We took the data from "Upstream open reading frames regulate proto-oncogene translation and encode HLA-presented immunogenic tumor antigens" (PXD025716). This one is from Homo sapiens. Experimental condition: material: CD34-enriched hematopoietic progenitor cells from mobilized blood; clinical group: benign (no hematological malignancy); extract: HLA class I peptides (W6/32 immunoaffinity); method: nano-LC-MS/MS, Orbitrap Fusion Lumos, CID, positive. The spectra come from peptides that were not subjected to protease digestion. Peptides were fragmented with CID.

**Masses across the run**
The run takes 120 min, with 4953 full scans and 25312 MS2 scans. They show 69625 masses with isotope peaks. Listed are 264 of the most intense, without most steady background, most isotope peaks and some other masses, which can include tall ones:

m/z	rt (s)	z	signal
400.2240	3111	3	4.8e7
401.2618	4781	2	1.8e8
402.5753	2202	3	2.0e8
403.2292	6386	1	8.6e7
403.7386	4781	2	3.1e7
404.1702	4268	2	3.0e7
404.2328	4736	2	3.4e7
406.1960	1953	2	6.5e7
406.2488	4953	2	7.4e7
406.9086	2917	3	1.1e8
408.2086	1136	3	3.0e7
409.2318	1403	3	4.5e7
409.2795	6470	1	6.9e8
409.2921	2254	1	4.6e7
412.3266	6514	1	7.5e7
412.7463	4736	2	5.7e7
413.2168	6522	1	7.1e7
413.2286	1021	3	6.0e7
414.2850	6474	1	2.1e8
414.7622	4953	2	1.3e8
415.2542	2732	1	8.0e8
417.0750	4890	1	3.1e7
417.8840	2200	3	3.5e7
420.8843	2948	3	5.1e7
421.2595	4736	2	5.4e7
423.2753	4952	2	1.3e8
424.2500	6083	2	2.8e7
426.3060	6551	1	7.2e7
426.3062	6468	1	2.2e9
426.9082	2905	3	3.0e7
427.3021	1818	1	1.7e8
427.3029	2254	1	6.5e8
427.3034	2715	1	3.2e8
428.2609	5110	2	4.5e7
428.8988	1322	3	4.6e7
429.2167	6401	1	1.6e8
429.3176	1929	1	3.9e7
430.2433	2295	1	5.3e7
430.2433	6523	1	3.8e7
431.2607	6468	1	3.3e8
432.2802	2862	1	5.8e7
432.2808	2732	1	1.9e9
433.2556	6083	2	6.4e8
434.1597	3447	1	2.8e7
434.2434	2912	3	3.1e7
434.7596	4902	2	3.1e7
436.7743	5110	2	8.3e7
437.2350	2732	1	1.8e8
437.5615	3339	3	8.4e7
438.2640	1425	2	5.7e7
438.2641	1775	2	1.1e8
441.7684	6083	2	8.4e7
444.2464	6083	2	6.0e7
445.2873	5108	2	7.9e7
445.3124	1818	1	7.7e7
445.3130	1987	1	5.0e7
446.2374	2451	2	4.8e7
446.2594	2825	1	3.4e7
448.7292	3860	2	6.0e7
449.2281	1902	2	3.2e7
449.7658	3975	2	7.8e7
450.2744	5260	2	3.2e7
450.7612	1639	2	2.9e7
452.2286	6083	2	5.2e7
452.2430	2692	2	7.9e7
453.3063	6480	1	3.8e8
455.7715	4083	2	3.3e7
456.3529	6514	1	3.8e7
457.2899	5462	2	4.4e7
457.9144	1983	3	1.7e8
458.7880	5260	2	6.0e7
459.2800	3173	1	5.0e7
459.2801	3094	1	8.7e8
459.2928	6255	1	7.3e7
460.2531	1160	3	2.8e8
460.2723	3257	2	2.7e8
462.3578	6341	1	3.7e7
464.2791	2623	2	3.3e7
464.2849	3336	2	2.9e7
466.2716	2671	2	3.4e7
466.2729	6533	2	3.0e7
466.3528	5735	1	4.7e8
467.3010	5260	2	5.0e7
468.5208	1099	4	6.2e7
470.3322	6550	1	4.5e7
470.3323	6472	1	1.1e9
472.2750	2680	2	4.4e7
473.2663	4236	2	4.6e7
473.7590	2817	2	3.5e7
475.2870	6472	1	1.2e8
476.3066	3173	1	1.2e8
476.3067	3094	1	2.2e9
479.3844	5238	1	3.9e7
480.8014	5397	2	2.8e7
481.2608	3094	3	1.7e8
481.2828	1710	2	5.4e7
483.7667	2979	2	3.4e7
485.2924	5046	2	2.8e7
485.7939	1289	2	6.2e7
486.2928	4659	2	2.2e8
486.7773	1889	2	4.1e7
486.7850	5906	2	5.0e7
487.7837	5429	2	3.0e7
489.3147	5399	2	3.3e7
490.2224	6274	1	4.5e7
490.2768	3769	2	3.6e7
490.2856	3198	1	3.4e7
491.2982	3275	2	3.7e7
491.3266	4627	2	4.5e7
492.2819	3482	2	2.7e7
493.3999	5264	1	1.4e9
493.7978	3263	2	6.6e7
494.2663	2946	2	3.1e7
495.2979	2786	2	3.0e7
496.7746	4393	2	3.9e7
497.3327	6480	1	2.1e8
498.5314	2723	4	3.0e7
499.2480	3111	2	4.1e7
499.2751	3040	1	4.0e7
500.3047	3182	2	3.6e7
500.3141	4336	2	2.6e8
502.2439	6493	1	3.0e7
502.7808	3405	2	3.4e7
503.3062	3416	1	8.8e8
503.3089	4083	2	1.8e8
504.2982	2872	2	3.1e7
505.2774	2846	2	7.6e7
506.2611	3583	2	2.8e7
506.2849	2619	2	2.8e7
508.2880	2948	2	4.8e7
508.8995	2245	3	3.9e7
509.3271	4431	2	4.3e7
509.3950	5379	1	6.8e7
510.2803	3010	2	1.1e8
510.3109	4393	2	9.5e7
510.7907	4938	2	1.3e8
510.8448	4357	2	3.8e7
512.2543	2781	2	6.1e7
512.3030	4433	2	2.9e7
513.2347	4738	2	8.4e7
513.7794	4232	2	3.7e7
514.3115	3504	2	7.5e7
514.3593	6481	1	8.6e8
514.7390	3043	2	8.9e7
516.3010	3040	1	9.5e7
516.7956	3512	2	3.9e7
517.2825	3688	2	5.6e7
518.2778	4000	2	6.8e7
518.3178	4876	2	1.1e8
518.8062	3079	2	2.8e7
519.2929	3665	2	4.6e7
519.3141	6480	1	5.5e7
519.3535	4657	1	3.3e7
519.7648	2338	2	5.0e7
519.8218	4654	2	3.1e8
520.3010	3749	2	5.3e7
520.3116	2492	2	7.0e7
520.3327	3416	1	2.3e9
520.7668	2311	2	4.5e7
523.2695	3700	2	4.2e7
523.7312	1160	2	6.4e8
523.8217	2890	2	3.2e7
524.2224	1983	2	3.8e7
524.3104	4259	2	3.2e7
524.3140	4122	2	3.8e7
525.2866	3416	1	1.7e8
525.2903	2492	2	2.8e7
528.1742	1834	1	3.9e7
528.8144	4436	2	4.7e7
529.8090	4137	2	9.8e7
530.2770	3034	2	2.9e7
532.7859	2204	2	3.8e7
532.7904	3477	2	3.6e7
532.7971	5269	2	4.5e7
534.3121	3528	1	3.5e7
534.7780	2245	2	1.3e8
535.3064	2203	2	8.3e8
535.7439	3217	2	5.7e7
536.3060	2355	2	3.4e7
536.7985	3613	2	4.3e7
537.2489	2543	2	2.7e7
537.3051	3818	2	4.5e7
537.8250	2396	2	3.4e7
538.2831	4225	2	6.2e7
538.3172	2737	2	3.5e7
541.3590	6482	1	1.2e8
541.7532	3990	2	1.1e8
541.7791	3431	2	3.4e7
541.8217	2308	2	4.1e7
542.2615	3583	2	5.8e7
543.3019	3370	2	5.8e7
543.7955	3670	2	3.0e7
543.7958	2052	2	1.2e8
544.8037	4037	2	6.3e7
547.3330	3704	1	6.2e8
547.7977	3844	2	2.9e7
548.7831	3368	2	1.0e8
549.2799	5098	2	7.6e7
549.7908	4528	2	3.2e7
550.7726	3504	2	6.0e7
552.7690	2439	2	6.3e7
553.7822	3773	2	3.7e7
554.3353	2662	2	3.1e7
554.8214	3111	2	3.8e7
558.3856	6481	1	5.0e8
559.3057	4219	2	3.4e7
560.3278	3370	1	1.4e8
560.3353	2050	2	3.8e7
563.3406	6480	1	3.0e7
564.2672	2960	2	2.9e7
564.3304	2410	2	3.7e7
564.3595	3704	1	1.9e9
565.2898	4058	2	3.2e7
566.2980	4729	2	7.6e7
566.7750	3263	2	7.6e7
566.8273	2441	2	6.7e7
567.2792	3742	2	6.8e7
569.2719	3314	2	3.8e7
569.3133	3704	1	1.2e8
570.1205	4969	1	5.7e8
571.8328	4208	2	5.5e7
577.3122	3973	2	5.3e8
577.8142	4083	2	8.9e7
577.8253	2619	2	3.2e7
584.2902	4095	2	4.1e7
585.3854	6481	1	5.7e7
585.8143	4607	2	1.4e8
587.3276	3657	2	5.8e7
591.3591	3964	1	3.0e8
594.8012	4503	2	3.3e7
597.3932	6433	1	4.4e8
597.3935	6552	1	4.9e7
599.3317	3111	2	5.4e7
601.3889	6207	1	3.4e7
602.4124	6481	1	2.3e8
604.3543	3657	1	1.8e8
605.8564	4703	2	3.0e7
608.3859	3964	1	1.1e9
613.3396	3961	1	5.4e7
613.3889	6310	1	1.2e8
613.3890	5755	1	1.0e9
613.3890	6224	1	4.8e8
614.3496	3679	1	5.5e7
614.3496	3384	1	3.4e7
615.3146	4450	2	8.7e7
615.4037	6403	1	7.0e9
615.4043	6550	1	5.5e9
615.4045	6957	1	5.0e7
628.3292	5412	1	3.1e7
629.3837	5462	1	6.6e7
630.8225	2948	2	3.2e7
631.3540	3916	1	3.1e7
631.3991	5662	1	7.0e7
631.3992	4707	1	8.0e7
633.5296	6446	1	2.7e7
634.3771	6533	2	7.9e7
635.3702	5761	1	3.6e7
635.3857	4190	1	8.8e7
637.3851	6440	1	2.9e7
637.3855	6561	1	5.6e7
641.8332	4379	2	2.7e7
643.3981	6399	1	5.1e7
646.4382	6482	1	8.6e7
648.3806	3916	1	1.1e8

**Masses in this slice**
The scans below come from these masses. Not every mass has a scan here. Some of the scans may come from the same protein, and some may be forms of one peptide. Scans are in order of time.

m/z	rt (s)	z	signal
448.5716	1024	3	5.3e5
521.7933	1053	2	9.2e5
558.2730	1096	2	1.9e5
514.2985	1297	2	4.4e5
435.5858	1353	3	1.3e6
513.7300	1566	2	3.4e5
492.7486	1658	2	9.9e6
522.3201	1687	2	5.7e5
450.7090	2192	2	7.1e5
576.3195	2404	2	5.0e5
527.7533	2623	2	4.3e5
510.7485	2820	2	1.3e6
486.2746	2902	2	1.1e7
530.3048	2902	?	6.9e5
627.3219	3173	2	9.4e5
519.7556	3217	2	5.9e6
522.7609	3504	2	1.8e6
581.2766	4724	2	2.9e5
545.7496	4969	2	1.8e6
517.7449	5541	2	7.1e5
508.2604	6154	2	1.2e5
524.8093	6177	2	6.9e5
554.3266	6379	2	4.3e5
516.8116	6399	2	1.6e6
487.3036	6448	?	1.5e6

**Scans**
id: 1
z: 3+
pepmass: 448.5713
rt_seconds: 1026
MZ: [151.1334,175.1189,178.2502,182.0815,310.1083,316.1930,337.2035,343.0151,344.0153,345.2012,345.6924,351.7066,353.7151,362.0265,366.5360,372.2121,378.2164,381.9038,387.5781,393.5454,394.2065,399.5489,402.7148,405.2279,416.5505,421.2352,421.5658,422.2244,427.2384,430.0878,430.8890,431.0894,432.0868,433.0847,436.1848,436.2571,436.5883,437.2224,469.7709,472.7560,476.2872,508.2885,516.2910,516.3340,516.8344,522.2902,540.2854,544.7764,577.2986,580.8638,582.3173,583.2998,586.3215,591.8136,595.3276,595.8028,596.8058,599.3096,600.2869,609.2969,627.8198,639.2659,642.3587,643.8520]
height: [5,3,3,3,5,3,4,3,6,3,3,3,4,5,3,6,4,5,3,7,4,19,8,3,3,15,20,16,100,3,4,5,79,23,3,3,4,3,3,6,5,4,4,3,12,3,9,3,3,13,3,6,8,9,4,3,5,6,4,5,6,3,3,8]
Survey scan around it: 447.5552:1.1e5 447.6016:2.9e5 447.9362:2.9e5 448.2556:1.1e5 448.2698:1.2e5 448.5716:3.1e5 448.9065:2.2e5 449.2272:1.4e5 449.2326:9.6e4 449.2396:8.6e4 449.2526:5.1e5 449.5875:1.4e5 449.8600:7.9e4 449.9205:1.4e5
Call: RRYGRDKVM(+15.99)F (fairly high)
Protein: Docking protein 1 (DOK1, Q99704)
Matched peaks:
- 345.2012: b5++
- 394.2065: b6-NH3++
- 402.7148: b6++
- 427.2384: parent-CH4SO+++
- 476.2872: y4-CH4SO
- 516.2910: b8++
- 540.2854: y4

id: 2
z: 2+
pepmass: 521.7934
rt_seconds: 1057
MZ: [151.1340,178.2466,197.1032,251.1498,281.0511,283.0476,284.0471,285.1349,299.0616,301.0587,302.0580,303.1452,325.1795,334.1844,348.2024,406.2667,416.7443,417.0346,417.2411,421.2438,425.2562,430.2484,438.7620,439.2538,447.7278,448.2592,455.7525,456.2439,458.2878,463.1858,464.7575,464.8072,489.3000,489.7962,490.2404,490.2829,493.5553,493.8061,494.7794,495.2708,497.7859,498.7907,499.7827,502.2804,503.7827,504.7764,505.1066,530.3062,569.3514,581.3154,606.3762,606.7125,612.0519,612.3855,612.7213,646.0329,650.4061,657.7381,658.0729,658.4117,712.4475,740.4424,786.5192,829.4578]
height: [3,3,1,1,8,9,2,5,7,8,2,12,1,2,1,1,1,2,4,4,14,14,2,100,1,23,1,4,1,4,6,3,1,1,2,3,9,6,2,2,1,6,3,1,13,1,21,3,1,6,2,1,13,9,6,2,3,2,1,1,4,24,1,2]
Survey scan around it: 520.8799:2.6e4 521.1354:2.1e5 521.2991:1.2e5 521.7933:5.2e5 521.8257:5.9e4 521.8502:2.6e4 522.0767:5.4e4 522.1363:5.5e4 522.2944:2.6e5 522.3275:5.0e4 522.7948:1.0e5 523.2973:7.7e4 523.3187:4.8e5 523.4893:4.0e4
Call: GRKSTPLHF (high)
Protein: Poly [ADP-ribose] polymerase tankyrase-2 (TNKS2, Q9H2K2)
Matched peaks:
- 197.1032: b2-NH3
- 285.1349: y2-H2O
- 303.1452: y2
- 348.2024: int(PLH)
- 430.2484: b8-H2O++
- 439.2538: b8++
- 495.2708: y4-H2O
- 530.3062: b5
- 712.4475: a7
- 740.4424: b7
- 829.4578: y7

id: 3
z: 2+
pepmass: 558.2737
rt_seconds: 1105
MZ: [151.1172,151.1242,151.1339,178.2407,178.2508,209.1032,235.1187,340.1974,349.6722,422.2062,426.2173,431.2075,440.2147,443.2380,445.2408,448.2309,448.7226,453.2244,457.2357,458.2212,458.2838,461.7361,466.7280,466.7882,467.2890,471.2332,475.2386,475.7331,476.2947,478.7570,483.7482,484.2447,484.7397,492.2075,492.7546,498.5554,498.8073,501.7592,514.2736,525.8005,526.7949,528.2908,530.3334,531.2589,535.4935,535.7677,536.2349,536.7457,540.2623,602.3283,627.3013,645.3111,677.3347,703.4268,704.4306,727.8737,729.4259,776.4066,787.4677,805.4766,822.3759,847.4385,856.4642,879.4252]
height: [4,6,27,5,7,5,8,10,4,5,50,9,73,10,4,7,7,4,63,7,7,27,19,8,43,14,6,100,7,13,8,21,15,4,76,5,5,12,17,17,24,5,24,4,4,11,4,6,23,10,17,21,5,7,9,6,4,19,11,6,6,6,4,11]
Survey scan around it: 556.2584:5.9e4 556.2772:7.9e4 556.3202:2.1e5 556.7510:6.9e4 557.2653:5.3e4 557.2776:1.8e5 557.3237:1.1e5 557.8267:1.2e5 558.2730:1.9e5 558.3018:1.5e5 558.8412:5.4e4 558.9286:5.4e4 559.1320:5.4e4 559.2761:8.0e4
Call: HRYSTPHAF (high)
Protein: RAF proto-oncogene serine/threonine-protein kinase (RAF1, P04049)
Matched peaks:
- 431.2075: b7-H2O++
- 440.2147: b7++
- 453.2244: y4-H2O
- 457.2357: b3
- 466.7280: b8-H2O++
- 471.2332: y4
- 475.7331: b8++
- 627.3013: b5-H2O
- 645.3111: b5
- 822.3759: y7
- 879.4252: b7
Likely interfering peptide: KRNDYVHAL/2 at m/z 558.30, with y3 340.1974, b4 514.2736, y5 602.3283, b5 677.3347, b6 776.4066

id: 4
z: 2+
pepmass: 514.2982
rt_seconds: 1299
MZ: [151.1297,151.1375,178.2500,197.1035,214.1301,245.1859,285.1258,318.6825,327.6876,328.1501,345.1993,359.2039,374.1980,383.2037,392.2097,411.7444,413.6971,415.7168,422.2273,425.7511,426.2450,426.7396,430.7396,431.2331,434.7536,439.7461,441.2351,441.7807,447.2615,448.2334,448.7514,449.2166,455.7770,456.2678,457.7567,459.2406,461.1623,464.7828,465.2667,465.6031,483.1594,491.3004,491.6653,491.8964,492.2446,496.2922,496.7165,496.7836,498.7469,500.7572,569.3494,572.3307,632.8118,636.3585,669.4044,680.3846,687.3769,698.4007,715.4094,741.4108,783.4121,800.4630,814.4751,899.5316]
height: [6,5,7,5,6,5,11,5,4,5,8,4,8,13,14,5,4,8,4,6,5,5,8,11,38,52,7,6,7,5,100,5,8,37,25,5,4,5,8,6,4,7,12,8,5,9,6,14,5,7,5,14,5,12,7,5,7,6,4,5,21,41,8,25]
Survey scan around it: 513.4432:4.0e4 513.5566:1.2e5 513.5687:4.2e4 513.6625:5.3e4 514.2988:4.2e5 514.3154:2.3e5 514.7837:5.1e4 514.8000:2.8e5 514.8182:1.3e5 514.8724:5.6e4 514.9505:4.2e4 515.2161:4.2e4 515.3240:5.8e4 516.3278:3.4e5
Call: GRNKPTELL (high)
Protein: Golgin subfamily A member 4 (GOLGA4, Q13439)
Matched peaks:
- 197.1035: b2-NH3
- 214.1301: b2
- 245.1859: y2
- 318.6825: b6-H2O++
- 327.6876: b6++
- 328.1501: int(PTE)
- 383.2037: b7-H2O++
- 392.2097: b7++
- 439.7461: b8-H2O++
- 441.2351: int(PTEL)
- 448.7514: b8++
- 456.2678: b4
- 572.3307: y5
- 636.3585: b6-H2O
- 783.4121: b7
- 814.4751: y7

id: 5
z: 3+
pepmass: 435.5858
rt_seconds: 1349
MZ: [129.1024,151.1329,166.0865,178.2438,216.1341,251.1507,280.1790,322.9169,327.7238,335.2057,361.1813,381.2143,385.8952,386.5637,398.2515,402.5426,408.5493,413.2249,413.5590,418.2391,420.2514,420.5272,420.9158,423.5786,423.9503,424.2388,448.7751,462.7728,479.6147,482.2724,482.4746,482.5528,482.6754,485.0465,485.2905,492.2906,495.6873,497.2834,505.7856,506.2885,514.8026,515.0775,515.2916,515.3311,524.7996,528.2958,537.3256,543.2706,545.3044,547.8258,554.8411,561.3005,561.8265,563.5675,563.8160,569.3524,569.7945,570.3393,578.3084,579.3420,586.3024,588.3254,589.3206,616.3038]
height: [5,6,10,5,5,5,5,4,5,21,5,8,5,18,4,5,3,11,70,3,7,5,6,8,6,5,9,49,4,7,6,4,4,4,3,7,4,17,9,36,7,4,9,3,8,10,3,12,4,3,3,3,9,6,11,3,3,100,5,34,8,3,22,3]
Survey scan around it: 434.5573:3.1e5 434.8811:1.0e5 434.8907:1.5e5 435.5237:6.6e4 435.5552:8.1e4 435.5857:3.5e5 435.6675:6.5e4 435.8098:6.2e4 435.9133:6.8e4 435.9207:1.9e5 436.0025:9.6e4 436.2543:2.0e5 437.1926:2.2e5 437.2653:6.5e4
Call: RRQLIQESKF (fairly high)
Protein: Protein Red (IK, Q13123)
Matched peaks:
- 166.0865: y1
- 381.2143: y3
- 398.2515: b6++
- 424.2388: b3-NH3
- 462.7728: b7++
- 497.2834: b8-H2O++
- 506.2885: b8++
- 537.3256: b4-NH3
- 561.8265: b9-NH3++
- 570.3393: b9++

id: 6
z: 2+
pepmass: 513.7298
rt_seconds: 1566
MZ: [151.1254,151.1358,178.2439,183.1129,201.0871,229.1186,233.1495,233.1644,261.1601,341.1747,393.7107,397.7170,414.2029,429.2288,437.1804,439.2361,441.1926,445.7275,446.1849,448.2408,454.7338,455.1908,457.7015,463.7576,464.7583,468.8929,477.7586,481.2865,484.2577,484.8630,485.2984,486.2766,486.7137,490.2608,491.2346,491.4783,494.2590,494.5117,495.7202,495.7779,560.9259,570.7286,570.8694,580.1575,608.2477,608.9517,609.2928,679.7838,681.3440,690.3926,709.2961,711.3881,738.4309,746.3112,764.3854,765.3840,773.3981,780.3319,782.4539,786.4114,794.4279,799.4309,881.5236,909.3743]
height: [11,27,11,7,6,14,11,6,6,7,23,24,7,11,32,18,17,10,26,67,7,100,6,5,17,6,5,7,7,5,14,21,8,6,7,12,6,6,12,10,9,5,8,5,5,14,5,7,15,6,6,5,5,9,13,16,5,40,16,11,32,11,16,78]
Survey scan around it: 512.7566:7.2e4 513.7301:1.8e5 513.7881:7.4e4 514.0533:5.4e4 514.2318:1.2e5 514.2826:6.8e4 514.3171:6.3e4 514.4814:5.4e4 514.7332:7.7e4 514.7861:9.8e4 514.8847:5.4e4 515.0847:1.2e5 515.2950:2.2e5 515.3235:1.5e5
Call: YGHYSTAEV (fairly high)
Protein: GA-binding protein subunit beta-2 (GABPB2, Q8TAK5)
Matched peaks:
- 229.1186: y2-H2O
- 446.1849: b8-H2O++
- 455.1908: b8++
- 608.2477: b5
- 709.2961: b6
- 780.3319: b7
- 909.3743: b8

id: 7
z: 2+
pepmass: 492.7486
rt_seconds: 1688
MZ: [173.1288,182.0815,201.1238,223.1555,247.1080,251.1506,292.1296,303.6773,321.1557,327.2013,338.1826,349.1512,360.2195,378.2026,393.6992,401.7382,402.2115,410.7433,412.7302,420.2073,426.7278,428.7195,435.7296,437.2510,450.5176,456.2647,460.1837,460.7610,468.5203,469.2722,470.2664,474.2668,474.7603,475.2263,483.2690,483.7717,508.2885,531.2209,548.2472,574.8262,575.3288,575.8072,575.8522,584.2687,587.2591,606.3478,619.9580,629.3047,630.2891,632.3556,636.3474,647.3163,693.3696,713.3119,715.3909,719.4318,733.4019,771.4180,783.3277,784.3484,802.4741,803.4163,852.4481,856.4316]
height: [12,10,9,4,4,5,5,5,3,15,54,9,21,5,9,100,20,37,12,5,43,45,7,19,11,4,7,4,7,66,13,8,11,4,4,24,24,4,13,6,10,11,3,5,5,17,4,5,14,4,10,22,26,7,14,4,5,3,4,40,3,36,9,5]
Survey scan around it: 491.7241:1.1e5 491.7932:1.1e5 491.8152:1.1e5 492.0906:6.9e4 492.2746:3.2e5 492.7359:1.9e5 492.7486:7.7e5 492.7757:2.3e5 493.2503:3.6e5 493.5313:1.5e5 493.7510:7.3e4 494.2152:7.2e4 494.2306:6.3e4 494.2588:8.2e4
Call: GAYGQAVRY (high)
Protein: Vacuolar protein sorting-associated protein 51 homolog (VPS51, Q9UID3)
Matched peaks:
- 182.0815: y1
- 292.1296: b3
- 321.1557: y2-NH3
- 338.1826: y2
- 349.1512: b4
- 393.6992: b8-NH3++
- 402.2115: b8++
- 420.2073: y7-NH3++
- 428.7195: y7++
- 437.2510: y3
- 460.1837: b5-NH3
- 508.2885: y4
- 531.2209: b6-NH3
- 548.2472: b6
- 629.3047: b7-H2O
- 630.2891: b7-NH3
- 636.3474: y5
- 647.3163: b7
- 693.3696: y6
- 803.4163: b8
- 856.4316: y7

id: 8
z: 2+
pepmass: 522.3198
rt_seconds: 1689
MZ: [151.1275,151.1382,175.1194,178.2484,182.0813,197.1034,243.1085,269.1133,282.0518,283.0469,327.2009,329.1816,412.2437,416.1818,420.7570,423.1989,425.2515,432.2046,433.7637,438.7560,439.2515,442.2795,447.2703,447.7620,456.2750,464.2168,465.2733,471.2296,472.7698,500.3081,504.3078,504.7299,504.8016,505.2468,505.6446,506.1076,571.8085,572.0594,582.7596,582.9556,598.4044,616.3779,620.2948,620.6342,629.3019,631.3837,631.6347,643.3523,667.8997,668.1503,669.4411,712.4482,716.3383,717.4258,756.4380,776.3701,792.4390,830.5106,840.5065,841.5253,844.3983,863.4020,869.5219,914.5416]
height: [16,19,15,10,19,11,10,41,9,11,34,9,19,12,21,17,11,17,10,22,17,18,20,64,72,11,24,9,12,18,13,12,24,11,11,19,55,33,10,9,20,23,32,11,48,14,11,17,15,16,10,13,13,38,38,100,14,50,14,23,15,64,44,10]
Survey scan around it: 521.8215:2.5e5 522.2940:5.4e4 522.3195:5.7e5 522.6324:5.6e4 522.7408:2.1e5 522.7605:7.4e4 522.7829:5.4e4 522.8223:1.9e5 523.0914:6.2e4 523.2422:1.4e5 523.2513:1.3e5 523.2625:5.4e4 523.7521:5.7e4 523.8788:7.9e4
Call: GRLTSQLLR (high)
Protein: Small ribosomal subunit protein mS38 (AURKAIP1, Q9NWT8)
Matched peaks:
- 175.1194: y1
- 197.1034: b2-NH3
- 616.3779: y5
- 643.3523: b6
- 717.4258: y6
- 756.4380: b7
- 830.5106: y7
- 841.5253: a8
- 869.5219: b8
Likely interfering peptide: AENRSAFSY/2 at m/z 522.74, with y1 182.0813, y2 269.1133, y3 416.1818, b4 471.2296, b6 629.3019, b7 776.3701, y7 844.3983, b8 863.4020

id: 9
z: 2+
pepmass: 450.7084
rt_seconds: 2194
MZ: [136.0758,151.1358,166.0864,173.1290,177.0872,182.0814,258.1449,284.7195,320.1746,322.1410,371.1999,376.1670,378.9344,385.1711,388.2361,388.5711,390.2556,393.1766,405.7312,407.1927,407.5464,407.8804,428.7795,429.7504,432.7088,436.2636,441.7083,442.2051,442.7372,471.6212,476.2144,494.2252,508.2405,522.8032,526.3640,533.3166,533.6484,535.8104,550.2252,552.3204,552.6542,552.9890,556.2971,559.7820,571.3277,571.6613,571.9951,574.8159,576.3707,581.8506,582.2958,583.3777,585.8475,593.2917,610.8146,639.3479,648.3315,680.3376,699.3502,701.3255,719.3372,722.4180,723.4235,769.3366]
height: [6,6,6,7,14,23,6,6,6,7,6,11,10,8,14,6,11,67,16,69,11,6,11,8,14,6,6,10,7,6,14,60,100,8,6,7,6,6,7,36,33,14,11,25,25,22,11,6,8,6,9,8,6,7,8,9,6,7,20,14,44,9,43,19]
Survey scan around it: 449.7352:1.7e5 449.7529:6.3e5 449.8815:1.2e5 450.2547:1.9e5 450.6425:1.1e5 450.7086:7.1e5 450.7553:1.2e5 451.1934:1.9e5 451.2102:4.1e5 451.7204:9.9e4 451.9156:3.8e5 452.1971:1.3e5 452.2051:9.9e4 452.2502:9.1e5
Call: SAYATPGAY (high)
Protein: LEM domain-containing protein 2 (LEMD2, Q8NC56)
Matched peaks:
- 136.0758: imm(Y)
- 182.0814: y1
- 322.1410: b3
- 393.1766: b4
- 407.1927: y4
- 441.7083: parent-H2O++
- 476.2144: b5-H2O
- 494.2252: b5
- 508.2405: y5
- 701.3255: b8-H2O
- 719.3372: b8

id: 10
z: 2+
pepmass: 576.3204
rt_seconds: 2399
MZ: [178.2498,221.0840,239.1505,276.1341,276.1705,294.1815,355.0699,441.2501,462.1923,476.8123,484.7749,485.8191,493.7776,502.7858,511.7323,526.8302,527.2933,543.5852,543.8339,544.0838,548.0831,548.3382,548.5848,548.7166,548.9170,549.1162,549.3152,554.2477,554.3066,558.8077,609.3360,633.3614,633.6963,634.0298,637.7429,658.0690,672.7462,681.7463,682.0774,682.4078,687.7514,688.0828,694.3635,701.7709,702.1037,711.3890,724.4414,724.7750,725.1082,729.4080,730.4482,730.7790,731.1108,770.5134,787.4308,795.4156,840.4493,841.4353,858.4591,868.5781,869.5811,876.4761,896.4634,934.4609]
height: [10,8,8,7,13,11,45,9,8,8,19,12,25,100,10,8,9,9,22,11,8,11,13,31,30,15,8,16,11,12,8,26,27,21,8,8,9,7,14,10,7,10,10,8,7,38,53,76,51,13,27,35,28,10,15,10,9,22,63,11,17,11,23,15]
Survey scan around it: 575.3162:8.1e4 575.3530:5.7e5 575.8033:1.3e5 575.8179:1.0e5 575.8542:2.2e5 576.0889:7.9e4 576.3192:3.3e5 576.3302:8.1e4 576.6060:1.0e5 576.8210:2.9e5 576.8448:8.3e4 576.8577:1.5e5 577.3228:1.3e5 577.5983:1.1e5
Call: VRTWSVTRF (fairly high); or QRNVNVFKF (very low)
Protein: SH3KBP1-binding protein 1 (SHKBP1, Q8TBC3)
Matched peaks, taking the likeliest candidate:
- 239.1505: b2-NH3
- 484.7749: b8-H2O++
- 493.7776: b8++
- 609.3360: y5
- 711.3890: b6-H2O
- 729.4080: b6
- 795.4156: y6
- 896.4634: y7

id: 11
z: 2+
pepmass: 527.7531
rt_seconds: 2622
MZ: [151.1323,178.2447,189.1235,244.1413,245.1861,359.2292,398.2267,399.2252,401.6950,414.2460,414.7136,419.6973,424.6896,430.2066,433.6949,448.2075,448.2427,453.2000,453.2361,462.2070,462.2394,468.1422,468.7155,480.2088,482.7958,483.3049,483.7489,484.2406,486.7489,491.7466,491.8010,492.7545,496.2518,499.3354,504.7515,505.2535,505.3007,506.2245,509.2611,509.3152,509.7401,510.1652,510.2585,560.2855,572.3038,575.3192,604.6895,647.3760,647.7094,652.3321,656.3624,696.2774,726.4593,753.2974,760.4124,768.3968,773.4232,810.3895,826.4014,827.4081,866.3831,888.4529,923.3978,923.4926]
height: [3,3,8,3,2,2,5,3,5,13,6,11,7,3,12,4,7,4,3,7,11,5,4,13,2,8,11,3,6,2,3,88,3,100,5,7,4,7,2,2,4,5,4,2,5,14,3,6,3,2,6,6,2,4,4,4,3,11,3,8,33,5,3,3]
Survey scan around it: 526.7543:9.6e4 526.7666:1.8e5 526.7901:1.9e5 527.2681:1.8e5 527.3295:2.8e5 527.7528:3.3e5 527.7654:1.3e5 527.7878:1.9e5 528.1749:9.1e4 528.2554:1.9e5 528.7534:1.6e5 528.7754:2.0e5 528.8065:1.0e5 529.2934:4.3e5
Call: GRDGYM(+15.99)GIGL (fairly high)
Protein: Ran-binding protein 9 (RANBP9, Q96S59) (or a close relative)
Matched peaks:
- 189.1235: y2
- 359.2292: y4
- 424.6896: b8-H2O++
- 433.6949: b8++
- 453.2000: b9-H2O++
- 462.2070: b9++
- 696.2774: b6
- 753.2974: b7
- 866.3831: b8
- 923.3978: b9

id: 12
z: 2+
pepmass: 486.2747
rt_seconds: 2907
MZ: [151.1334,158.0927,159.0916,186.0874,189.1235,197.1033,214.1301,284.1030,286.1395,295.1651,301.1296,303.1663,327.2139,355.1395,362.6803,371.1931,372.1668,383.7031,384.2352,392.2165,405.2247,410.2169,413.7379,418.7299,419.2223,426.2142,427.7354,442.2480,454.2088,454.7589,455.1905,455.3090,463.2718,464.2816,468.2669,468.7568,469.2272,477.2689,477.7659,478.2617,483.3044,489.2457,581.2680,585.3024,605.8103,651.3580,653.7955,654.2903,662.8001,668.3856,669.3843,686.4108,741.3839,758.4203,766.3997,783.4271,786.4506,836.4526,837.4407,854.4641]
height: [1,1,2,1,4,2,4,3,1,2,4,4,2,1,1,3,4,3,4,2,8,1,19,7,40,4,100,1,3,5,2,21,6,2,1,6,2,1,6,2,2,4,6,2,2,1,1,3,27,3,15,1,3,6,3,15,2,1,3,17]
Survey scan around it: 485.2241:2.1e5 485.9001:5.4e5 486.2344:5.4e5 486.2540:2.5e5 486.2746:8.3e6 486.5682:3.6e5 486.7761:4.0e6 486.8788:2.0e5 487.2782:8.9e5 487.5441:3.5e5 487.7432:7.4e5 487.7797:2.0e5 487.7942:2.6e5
Call: GRIGVWNAV (high)
Protein: SH3KBP1-binding protein 1 (SHKBP1, Q8TBC3)
Matched peaks:
- 158.0927: int(NA-CO)
- 159.0916: imm(W)
- 186.0874: int(NA)
- 189.1235: y2
- 197.1033: b2-NH3
- 214.1301: b2
- 286.1395: y3-NH3
- 301.1296: int(WN)
- 303.1663: y3
- 327.2139: b3
- 372.1668: int(WNA)
- 383.7031: b7-NH3++
- 384.2352: b4
- 392.2165: b7++
- 418.7299: b8-H2O++
- 419.2223: b8-NH3++
- 427.7354: b8++
- 455.3090: a5
- 477.2689: parent-H2O++
- 477.7659: parent-NH3++
- 483.3044: b5
- 489.2457: y4
- 669.3843: b6
- 758.4203: y7
- 766.3997: b7-NH3
- 783.4271: b7
- 836.4526: b8-H2O
- 837.4407: b8-NH3
- 854.4641: b8

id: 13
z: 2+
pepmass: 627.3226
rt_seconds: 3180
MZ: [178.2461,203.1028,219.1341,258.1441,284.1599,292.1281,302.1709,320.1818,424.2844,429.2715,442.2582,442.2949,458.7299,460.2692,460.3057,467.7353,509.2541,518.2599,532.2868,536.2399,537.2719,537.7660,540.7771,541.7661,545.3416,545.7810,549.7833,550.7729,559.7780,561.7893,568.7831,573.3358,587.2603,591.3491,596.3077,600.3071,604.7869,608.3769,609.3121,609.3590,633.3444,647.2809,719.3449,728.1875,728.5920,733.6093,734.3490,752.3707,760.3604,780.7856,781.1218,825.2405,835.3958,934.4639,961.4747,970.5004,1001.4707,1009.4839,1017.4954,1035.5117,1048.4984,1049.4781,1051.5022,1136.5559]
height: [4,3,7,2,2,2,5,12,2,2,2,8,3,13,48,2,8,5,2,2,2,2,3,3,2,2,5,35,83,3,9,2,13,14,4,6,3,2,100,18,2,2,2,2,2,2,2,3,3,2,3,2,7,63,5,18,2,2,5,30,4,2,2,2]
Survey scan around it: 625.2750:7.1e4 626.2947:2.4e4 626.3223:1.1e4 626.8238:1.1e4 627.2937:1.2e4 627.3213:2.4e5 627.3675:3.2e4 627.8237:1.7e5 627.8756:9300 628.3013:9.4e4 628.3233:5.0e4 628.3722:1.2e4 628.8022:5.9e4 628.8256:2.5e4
Call: RLFDDSTVTTV (fairly high)
Protein: Ubiquitin carboxyl-terminal hydrolase 19 (USP19, O94966)
Matched peaks:
- 203.1028: int(TT)
- 219.1341: y2
- 302.1709: y3-H2O
- 320.1818: y3
- 458.7299: b8-H2O++
- 467.7353: b8++
- 509.2541: b9-H2O++
- 518.2599: b9++
- 532.2868: b4
- 559.7780: b10-H2O++
- 568.7831: b10++
- 734.3490: b6
- 835.3958: b7
- 934.4639: b8
- 1017.4954: b9-H2O
- 1035.5117: b9
- 1136.5559: b10

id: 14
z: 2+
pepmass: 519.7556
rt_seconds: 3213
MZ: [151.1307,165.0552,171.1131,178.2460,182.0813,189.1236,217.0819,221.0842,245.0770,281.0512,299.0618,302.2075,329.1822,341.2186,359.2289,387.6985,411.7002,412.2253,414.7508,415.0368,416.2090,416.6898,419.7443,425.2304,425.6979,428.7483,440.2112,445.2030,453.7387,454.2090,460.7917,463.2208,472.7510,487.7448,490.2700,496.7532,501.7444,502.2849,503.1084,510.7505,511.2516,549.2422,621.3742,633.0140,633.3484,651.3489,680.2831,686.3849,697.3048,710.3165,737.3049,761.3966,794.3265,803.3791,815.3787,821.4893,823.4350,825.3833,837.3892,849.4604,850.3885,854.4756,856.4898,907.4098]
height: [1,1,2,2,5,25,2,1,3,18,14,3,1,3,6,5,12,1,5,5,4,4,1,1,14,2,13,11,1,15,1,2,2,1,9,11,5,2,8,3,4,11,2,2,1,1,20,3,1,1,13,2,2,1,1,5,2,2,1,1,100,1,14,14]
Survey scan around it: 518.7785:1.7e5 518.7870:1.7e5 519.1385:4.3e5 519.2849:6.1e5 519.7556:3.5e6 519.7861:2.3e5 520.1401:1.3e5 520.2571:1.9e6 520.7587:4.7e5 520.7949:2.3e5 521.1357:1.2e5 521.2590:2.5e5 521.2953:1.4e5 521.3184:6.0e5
Relative to scan 11, this peptide measures about 16.00 Da lighter. The peaks in common include that scan's y2 and y4. Moved by the same mass, divided by the ion's charge: that scan's b6 to 680.2831, b7 to 737.3049, b8 to 850.3885, b8++ to 425.6979, b9 to 907.4098.
Call: GRDGYMGIGL (high)
Protein: Ran-binding protein 9 (RANBP9, Q96S59) (or a close relative)
Matched peaks:
- 171.1131: y2-H2O
- 189.1236: y2
- 302.2075: y3
- 341.2186: y4-H2O
- 359.2289: y4
- 416.6898: b8-H2O++
- 425.6979: b8++
- 445.2030: b9-H2O++
- 454.2090: b9++
- 490.2700: y5
- 510.7505: parent-H2O++
- 511.2516: parent-H2O++ M+1
- 549.2422: b5
- 680.2831: b6
- 737.3049: b7
- 825.3833: y8
- 850.3885: b8
- 907.4098: b9

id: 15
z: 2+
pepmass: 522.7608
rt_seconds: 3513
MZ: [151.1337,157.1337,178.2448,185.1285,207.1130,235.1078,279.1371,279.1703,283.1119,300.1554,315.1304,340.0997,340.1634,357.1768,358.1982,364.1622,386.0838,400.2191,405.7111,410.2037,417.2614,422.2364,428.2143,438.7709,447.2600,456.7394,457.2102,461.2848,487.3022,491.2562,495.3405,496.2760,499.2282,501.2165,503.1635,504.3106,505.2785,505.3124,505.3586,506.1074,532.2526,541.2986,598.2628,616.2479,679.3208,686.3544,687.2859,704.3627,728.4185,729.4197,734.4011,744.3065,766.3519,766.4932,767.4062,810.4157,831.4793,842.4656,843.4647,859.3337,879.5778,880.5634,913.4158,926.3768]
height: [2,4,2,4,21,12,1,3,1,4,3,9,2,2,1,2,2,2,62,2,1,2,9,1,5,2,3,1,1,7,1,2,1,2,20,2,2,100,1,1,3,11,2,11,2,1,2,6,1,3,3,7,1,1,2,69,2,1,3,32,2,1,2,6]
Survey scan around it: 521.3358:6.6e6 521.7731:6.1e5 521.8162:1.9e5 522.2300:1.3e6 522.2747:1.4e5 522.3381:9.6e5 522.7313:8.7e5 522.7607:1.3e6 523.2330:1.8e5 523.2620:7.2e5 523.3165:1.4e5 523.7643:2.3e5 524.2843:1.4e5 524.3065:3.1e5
Call: SFPEHPAFL (fairly high)
Protein: Reticulon-3 (RTN3, O95197)
Matched peaks:
- 207.1130: a2
- 235.1078: b2
- 279.1703: y2
- 364.1622: int(PEH)
- 405.7111: y7++
- 447.2600: y4
- 457.2102: b8++
- 532.2526: int(PEHPA)
- 598.2628: b5
- 679.3208: int(PEHPAF)
- 766.3519: b7
- 810.4157: y7
- 913.4158: b8

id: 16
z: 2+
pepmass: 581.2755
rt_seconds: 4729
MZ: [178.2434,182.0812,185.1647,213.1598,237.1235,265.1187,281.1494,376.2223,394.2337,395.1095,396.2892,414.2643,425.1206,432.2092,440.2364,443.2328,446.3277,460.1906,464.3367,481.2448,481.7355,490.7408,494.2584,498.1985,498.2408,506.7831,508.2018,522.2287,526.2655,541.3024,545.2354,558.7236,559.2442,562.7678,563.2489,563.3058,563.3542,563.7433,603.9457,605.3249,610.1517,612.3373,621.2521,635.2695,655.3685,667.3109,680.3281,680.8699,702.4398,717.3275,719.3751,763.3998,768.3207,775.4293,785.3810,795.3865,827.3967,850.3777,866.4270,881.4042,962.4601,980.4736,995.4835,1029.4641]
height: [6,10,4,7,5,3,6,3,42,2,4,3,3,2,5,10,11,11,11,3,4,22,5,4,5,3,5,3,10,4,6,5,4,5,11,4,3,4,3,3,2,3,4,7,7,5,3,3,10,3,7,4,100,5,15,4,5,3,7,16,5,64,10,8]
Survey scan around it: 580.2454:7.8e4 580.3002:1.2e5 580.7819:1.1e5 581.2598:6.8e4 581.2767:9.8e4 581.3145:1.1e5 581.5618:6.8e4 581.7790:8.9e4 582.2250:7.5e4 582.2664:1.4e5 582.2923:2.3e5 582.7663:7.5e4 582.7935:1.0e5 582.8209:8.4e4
Call: EEYQAFLVY (high)
Protein: Dipeptidyl peptidase 3 (DPP3, Q9NY33)
Matched peaks:
- 182.0812: y1
- 185.1647: int(LV-CO)
- 213.1598: int(LV)
- 281.1494: y2
- 376.2223: y3-H2O
- 394.2337: y3
- 541.3024: y4
- 612.3373: y5
- 621.2521: b5
- 768.3207: b6
- 881.4042: b7
- 962.4601: b8-H2O
- 980.4736: b8

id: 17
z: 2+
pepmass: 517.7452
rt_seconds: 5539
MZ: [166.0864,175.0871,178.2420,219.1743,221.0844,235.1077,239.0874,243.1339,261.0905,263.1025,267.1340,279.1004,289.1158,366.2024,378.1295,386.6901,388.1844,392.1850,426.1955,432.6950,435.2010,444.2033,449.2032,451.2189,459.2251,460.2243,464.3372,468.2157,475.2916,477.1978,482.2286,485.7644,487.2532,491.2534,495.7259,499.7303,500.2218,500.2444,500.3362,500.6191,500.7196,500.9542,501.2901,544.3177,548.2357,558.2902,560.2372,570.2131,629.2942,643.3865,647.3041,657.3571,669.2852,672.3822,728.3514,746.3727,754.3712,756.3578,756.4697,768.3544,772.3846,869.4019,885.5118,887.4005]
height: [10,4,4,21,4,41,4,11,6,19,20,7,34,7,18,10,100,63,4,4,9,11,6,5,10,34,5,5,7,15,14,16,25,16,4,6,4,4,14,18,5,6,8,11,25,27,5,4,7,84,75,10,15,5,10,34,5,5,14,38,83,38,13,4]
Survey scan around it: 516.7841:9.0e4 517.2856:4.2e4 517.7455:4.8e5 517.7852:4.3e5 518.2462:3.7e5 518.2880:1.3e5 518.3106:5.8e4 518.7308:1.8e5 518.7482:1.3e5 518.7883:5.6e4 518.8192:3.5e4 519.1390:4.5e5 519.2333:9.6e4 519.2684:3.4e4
Call: no peptide assigned
Several fragments fit a peptide of similar m/z: VLMSLVIEM/2 at m/z 517.78, with y2 279.1004, y3 392.1850, y4 491.2534, b5 544.3177, b6 643.3865, b7 756.4697, b8 885.5118

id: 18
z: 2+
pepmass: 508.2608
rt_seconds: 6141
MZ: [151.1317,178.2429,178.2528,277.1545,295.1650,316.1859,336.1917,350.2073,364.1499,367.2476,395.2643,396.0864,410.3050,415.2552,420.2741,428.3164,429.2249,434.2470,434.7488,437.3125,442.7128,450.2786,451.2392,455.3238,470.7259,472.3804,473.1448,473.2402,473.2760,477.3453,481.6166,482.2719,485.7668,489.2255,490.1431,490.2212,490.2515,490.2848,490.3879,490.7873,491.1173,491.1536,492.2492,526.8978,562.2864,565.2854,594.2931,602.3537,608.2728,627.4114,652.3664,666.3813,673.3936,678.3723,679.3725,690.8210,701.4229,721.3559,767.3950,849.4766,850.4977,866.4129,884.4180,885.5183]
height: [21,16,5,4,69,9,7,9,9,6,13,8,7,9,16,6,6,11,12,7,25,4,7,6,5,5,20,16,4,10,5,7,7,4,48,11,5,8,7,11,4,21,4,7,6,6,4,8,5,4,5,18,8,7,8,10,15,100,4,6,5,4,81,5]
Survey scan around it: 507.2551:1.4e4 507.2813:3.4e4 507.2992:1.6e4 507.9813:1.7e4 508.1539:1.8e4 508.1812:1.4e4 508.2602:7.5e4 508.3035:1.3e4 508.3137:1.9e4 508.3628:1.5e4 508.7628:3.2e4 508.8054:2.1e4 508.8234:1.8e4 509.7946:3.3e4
Call: TFDPFLYL (high)
Protein: Ubiquitin carboxyl-terminal hydrolase 19 (USP19, O94966)
Matched peaks:
- 277.1545: y2-H2O
- 295.1650: y2
- 364.1499: b3
- 473.2402: int(DPFL)
- 608.2728: b5
- 652.3664: y5
- 721.3559: b6
- 767.3950: y6
- 866.4129: b7-H2O
- 884.4180: b7

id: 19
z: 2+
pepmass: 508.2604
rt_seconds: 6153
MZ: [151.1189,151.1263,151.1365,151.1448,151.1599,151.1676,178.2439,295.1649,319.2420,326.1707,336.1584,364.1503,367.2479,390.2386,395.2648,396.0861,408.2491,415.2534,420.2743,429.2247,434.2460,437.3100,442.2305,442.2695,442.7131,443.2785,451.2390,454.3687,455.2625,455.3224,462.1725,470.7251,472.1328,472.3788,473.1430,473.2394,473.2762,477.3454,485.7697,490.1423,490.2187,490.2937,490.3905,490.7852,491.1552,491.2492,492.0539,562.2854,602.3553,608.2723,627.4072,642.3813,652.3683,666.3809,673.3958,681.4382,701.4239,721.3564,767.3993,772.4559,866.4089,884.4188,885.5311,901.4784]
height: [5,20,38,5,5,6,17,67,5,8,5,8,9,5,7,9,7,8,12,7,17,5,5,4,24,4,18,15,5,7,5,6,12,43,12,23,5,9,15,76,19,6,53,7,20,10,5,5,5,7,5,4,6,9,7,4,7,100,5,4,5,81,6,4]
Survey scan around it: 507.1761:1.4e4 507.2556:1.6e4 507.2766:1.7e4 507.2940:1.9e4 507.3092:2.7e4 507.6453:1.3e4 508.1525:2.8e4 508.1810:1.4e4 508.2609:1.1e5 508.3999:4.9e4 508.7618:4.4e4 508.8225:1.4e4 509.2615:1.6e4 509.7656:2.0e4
Same precursor as scan 18 and at about the same time. Shared peaks include that scan's b3, b5, b6, b7, y2, y5 and y6.
Call: TFDPFLYL (high)
Protein: Ubiquitin carboxyl-terminal hydrolase 19 (USP19, O94966)
Matched peaks:
- 295.1649: y2
- 336.1584: a3
- 364.1503: b3
- 390.2386: y3-H2O
- 408.2491: y3
- 473.2394: int(DPFL)
- 608.2723: b5
- 652.3683: y5
- 721.3564: b6
- 767.3993: y6
- 866.4089: b7-H2O
- 884.4188: b7

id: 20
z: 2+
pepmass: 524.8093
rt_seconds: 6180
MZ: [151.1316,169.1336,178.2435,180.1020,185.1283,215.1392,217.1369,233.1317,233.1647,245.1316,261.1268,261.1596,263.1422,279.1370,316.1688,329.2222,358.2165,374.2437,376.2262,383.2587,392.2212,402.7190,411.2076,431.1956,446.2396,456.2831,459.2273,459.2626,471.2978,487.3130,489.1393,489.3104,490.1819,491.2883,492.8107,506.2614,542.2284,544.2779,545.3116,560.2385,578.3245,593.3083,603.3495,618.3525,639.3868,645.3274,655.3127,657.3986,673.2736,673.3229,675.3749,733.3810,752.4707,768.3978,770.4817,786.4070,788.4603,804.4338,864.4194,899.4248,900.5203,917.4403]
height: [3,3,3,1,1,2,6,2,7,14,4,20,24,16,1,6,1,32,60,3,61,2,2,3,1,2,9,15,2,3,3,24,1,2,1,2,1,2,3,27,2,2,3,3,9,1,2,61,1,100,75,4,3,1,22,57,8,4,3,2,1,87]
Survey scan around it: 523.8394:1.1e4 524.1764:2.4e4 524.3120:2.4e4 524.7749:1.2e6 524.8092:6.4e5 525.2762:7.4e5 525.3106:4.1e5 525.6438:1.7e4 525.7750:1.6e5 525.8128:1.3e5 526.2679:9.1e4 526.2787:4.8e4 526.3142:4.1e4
Call: FLLPSVIM(+15.99)I (high)
Protein: C3a anaphylatoxin chemotactic receptor (C3AR1, Q16581)
Matched peaks:
- 215.1392: y2-CH4SO
- 233.1647: a2
- 261.1268: y2-H2O
- 261.1596: b2
- 279.1370: y2
- 374.2437: b3
- 392.2212: y3
- 471.2978: b4
- 491.2883: y4
- 492.8107: parent-CH4SO++
- 544.2779: int(PSVIM(+15.99))
- 578.3245: y5
- 639.3868: b6-H2O
- 657.3986: b6
- 675.3749: y6
- 752.4707: b7-H2O
- 770.4817: b7
- 788.4603: y7
Likely interfering peptide: ALMDEILML/2 at m/z 524.77, with b2 185.1283, y2 263.1422, b3 316.1688, y3 376.2262, b4 431.1956, y4 489.3104, b5 560.2385, y5 618.3525, b6 673.3229, y6 733.3810, b7 786.4070, y7 864.4194

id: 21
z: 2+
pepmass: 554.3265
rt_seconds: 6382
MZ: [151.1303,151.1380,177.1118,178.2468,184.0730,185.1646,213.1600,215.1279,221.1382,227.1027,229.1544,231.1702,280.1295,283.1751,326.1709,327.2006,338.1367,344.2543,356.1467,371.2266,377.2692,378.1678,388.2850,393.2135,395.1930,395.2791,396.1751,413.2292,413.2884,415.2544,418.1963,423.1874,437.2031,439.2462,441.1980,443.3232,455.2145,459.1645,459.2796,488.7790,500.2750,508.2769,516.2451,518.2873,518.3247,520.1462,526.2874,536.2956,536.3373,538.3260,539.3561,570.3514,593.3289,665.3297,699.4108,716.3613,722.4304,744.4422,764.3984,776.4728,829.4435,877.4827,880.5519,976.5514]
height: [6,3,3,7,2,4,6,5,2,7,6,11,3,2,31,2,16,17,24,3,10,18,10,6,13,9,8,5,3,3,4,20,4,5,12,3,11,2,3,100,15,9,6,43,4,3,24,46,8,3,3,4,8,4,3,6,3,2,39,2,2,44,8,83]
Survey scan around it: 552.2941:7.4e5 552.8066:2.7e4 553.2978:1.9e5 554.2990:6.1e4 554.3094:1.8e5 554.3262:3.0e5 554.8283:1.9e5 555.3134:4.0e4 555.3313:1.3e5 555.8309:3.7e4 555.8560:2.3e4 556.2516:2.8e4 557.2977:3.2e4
Call: FLFQEVLVI (high)
Protein: Rho guanine nucleotide exchange factor 3 (ARHGEF3, Q9NR81)
Matched peaks:
- 213.1600: y2-H2O
- 231.1702: y2
- 344.2543: y3
- 443.3232: y4
- 665.3297: b5
- 764.3984: b6
- 877.4827: b7
- 976.5514: b8

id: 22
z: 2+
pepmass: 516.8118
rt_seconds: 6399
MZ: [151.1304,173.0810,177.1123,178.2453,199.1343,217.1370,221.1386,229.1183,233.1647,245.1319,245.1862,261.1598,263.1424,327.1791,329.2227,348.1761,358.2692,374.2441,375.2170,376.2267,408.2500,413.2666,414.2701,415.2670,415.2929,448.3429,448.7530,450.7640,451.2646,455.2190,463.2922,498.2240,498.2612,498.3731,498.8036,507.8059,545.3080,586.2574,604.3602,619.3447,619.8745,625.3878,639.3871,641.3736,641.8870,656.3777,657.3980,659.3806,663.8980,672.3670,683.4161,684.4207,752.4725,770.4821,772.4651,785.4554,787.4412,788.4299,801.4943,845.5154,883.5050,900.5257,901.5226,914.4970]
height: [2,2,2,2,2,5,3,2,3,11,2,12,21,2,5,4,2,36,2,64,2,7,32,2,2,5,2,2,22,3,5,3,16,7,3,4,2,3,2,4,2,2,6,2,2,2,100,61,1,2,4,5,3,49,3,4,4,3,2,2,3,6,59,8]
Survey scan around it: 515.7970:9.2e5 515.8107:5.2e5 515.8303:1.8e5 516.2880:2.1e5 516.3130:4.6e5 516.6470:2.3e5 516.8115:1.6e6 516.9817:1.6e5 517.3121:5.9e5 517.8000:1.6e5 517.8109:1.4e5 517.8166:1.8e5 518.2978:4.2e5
Against scan 20, this peptide measures about 16.00 Da lighter. The peaks in common include that scan's b2, b3, b6 and b7. Moved by the same mass: that scan's y2 to 263.1424, y3 to 376.2267, y6 to 659.3806, y7 to 772.4651.
Call: FLLPSVIMI (high)
Protein: C3a anaphylatoxin chemotactic receptor (C3AR1, Q16581)
Matched peaks:
- 233.1647: a2
- 245.1319: y2-H2O
- 261.1598: b2
- 263.1424: y2
- 374.2441: b3
- 376.2267: y3
- 507.8059: parent-H2O++
- 639.3871: b6-H2O
- 641.3736: y6-H2O
- 657.3980: b6
- 659.3806: y6
- 752.4725: b7-H2O
- 770.4821: b7
- 772.4651: y7
- 883.5050: b8-H2O
- 901.5226: b8

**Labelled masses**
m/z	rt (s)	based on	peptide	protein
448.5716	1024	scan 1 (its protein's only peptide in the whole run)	RRYGRDKVM(+15.99)F	DOK1 (rests on one peptide)
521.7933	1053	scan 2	GRKSTPLHF	TNKS2
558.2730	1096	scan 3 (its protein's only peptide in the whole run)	HRYSTPHAF	RAF1 (rests on one peptide)
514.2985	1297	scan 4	GRNKPTELL	GOLGA4
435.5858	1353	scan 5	RRQLIQESKF	IK
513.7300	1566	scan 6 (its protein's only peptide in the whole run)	YGHYSTAEV	GABPB2 (rests on one peptide)
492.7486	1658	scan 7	GAYGQAVRY	VPS51
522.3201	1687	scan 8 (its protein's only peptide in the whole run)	GRLTSQLLR	AURKAIP1 (rests on one peptide)
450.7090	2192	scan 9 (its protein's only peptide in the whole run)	SAYATPGAY	LEMD2 (rests on one peptide)
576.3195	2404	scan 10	VRTWSVTRF	SHKBP1
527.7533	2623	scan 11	GRDGYM(+15.99)GIGL	RANBP9 (or a close relative)
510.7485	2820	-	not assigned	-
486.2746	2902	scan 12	GRIGVWNAV	SHKBP1
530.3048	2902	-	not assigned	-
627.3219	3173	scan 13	RLFDDSTVTTV	USP19
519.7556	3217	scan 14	GRDGYMGIGL	RANBP9 (or a close relative)
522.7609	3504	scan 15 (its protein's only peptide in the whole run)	SFPEHPAFL	RTN3 (rests on one peptide)
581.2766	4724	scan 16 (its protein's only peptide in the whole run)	EEYQAFLVY	DPP3 (rests on one peptide)
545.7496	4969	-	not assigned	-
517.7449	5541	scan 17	not assigned	-
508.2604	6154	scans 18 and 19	TFDPFLYL	USP19
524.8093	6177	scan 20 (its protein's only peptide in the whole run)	FLLPSVIM(+15.99)I	C3AR1 (rests on one peptide)
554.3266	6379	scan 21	FLFQEVLVI	ARHGEF3
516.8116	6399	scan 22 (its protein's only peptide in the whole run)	FLLPSVIMI	C3AR1 (rests on one peptide)
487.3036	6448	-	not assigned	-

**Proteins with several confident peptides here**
- Scans 10 and 12: 2 peptides of SH3KBP1-binding protein 1 (SHKBP1, Q8TBC3). These scans cover residues 307-315 and 453-461 of its 707 residues.
- Scans 13, 18 and 19: 2 peptides of Ubiquitin carboxyl-terminal hydrolase 19 (USP19, O94966). These scans cover residues 665-672 and 1186-1196 of its 1318 residues.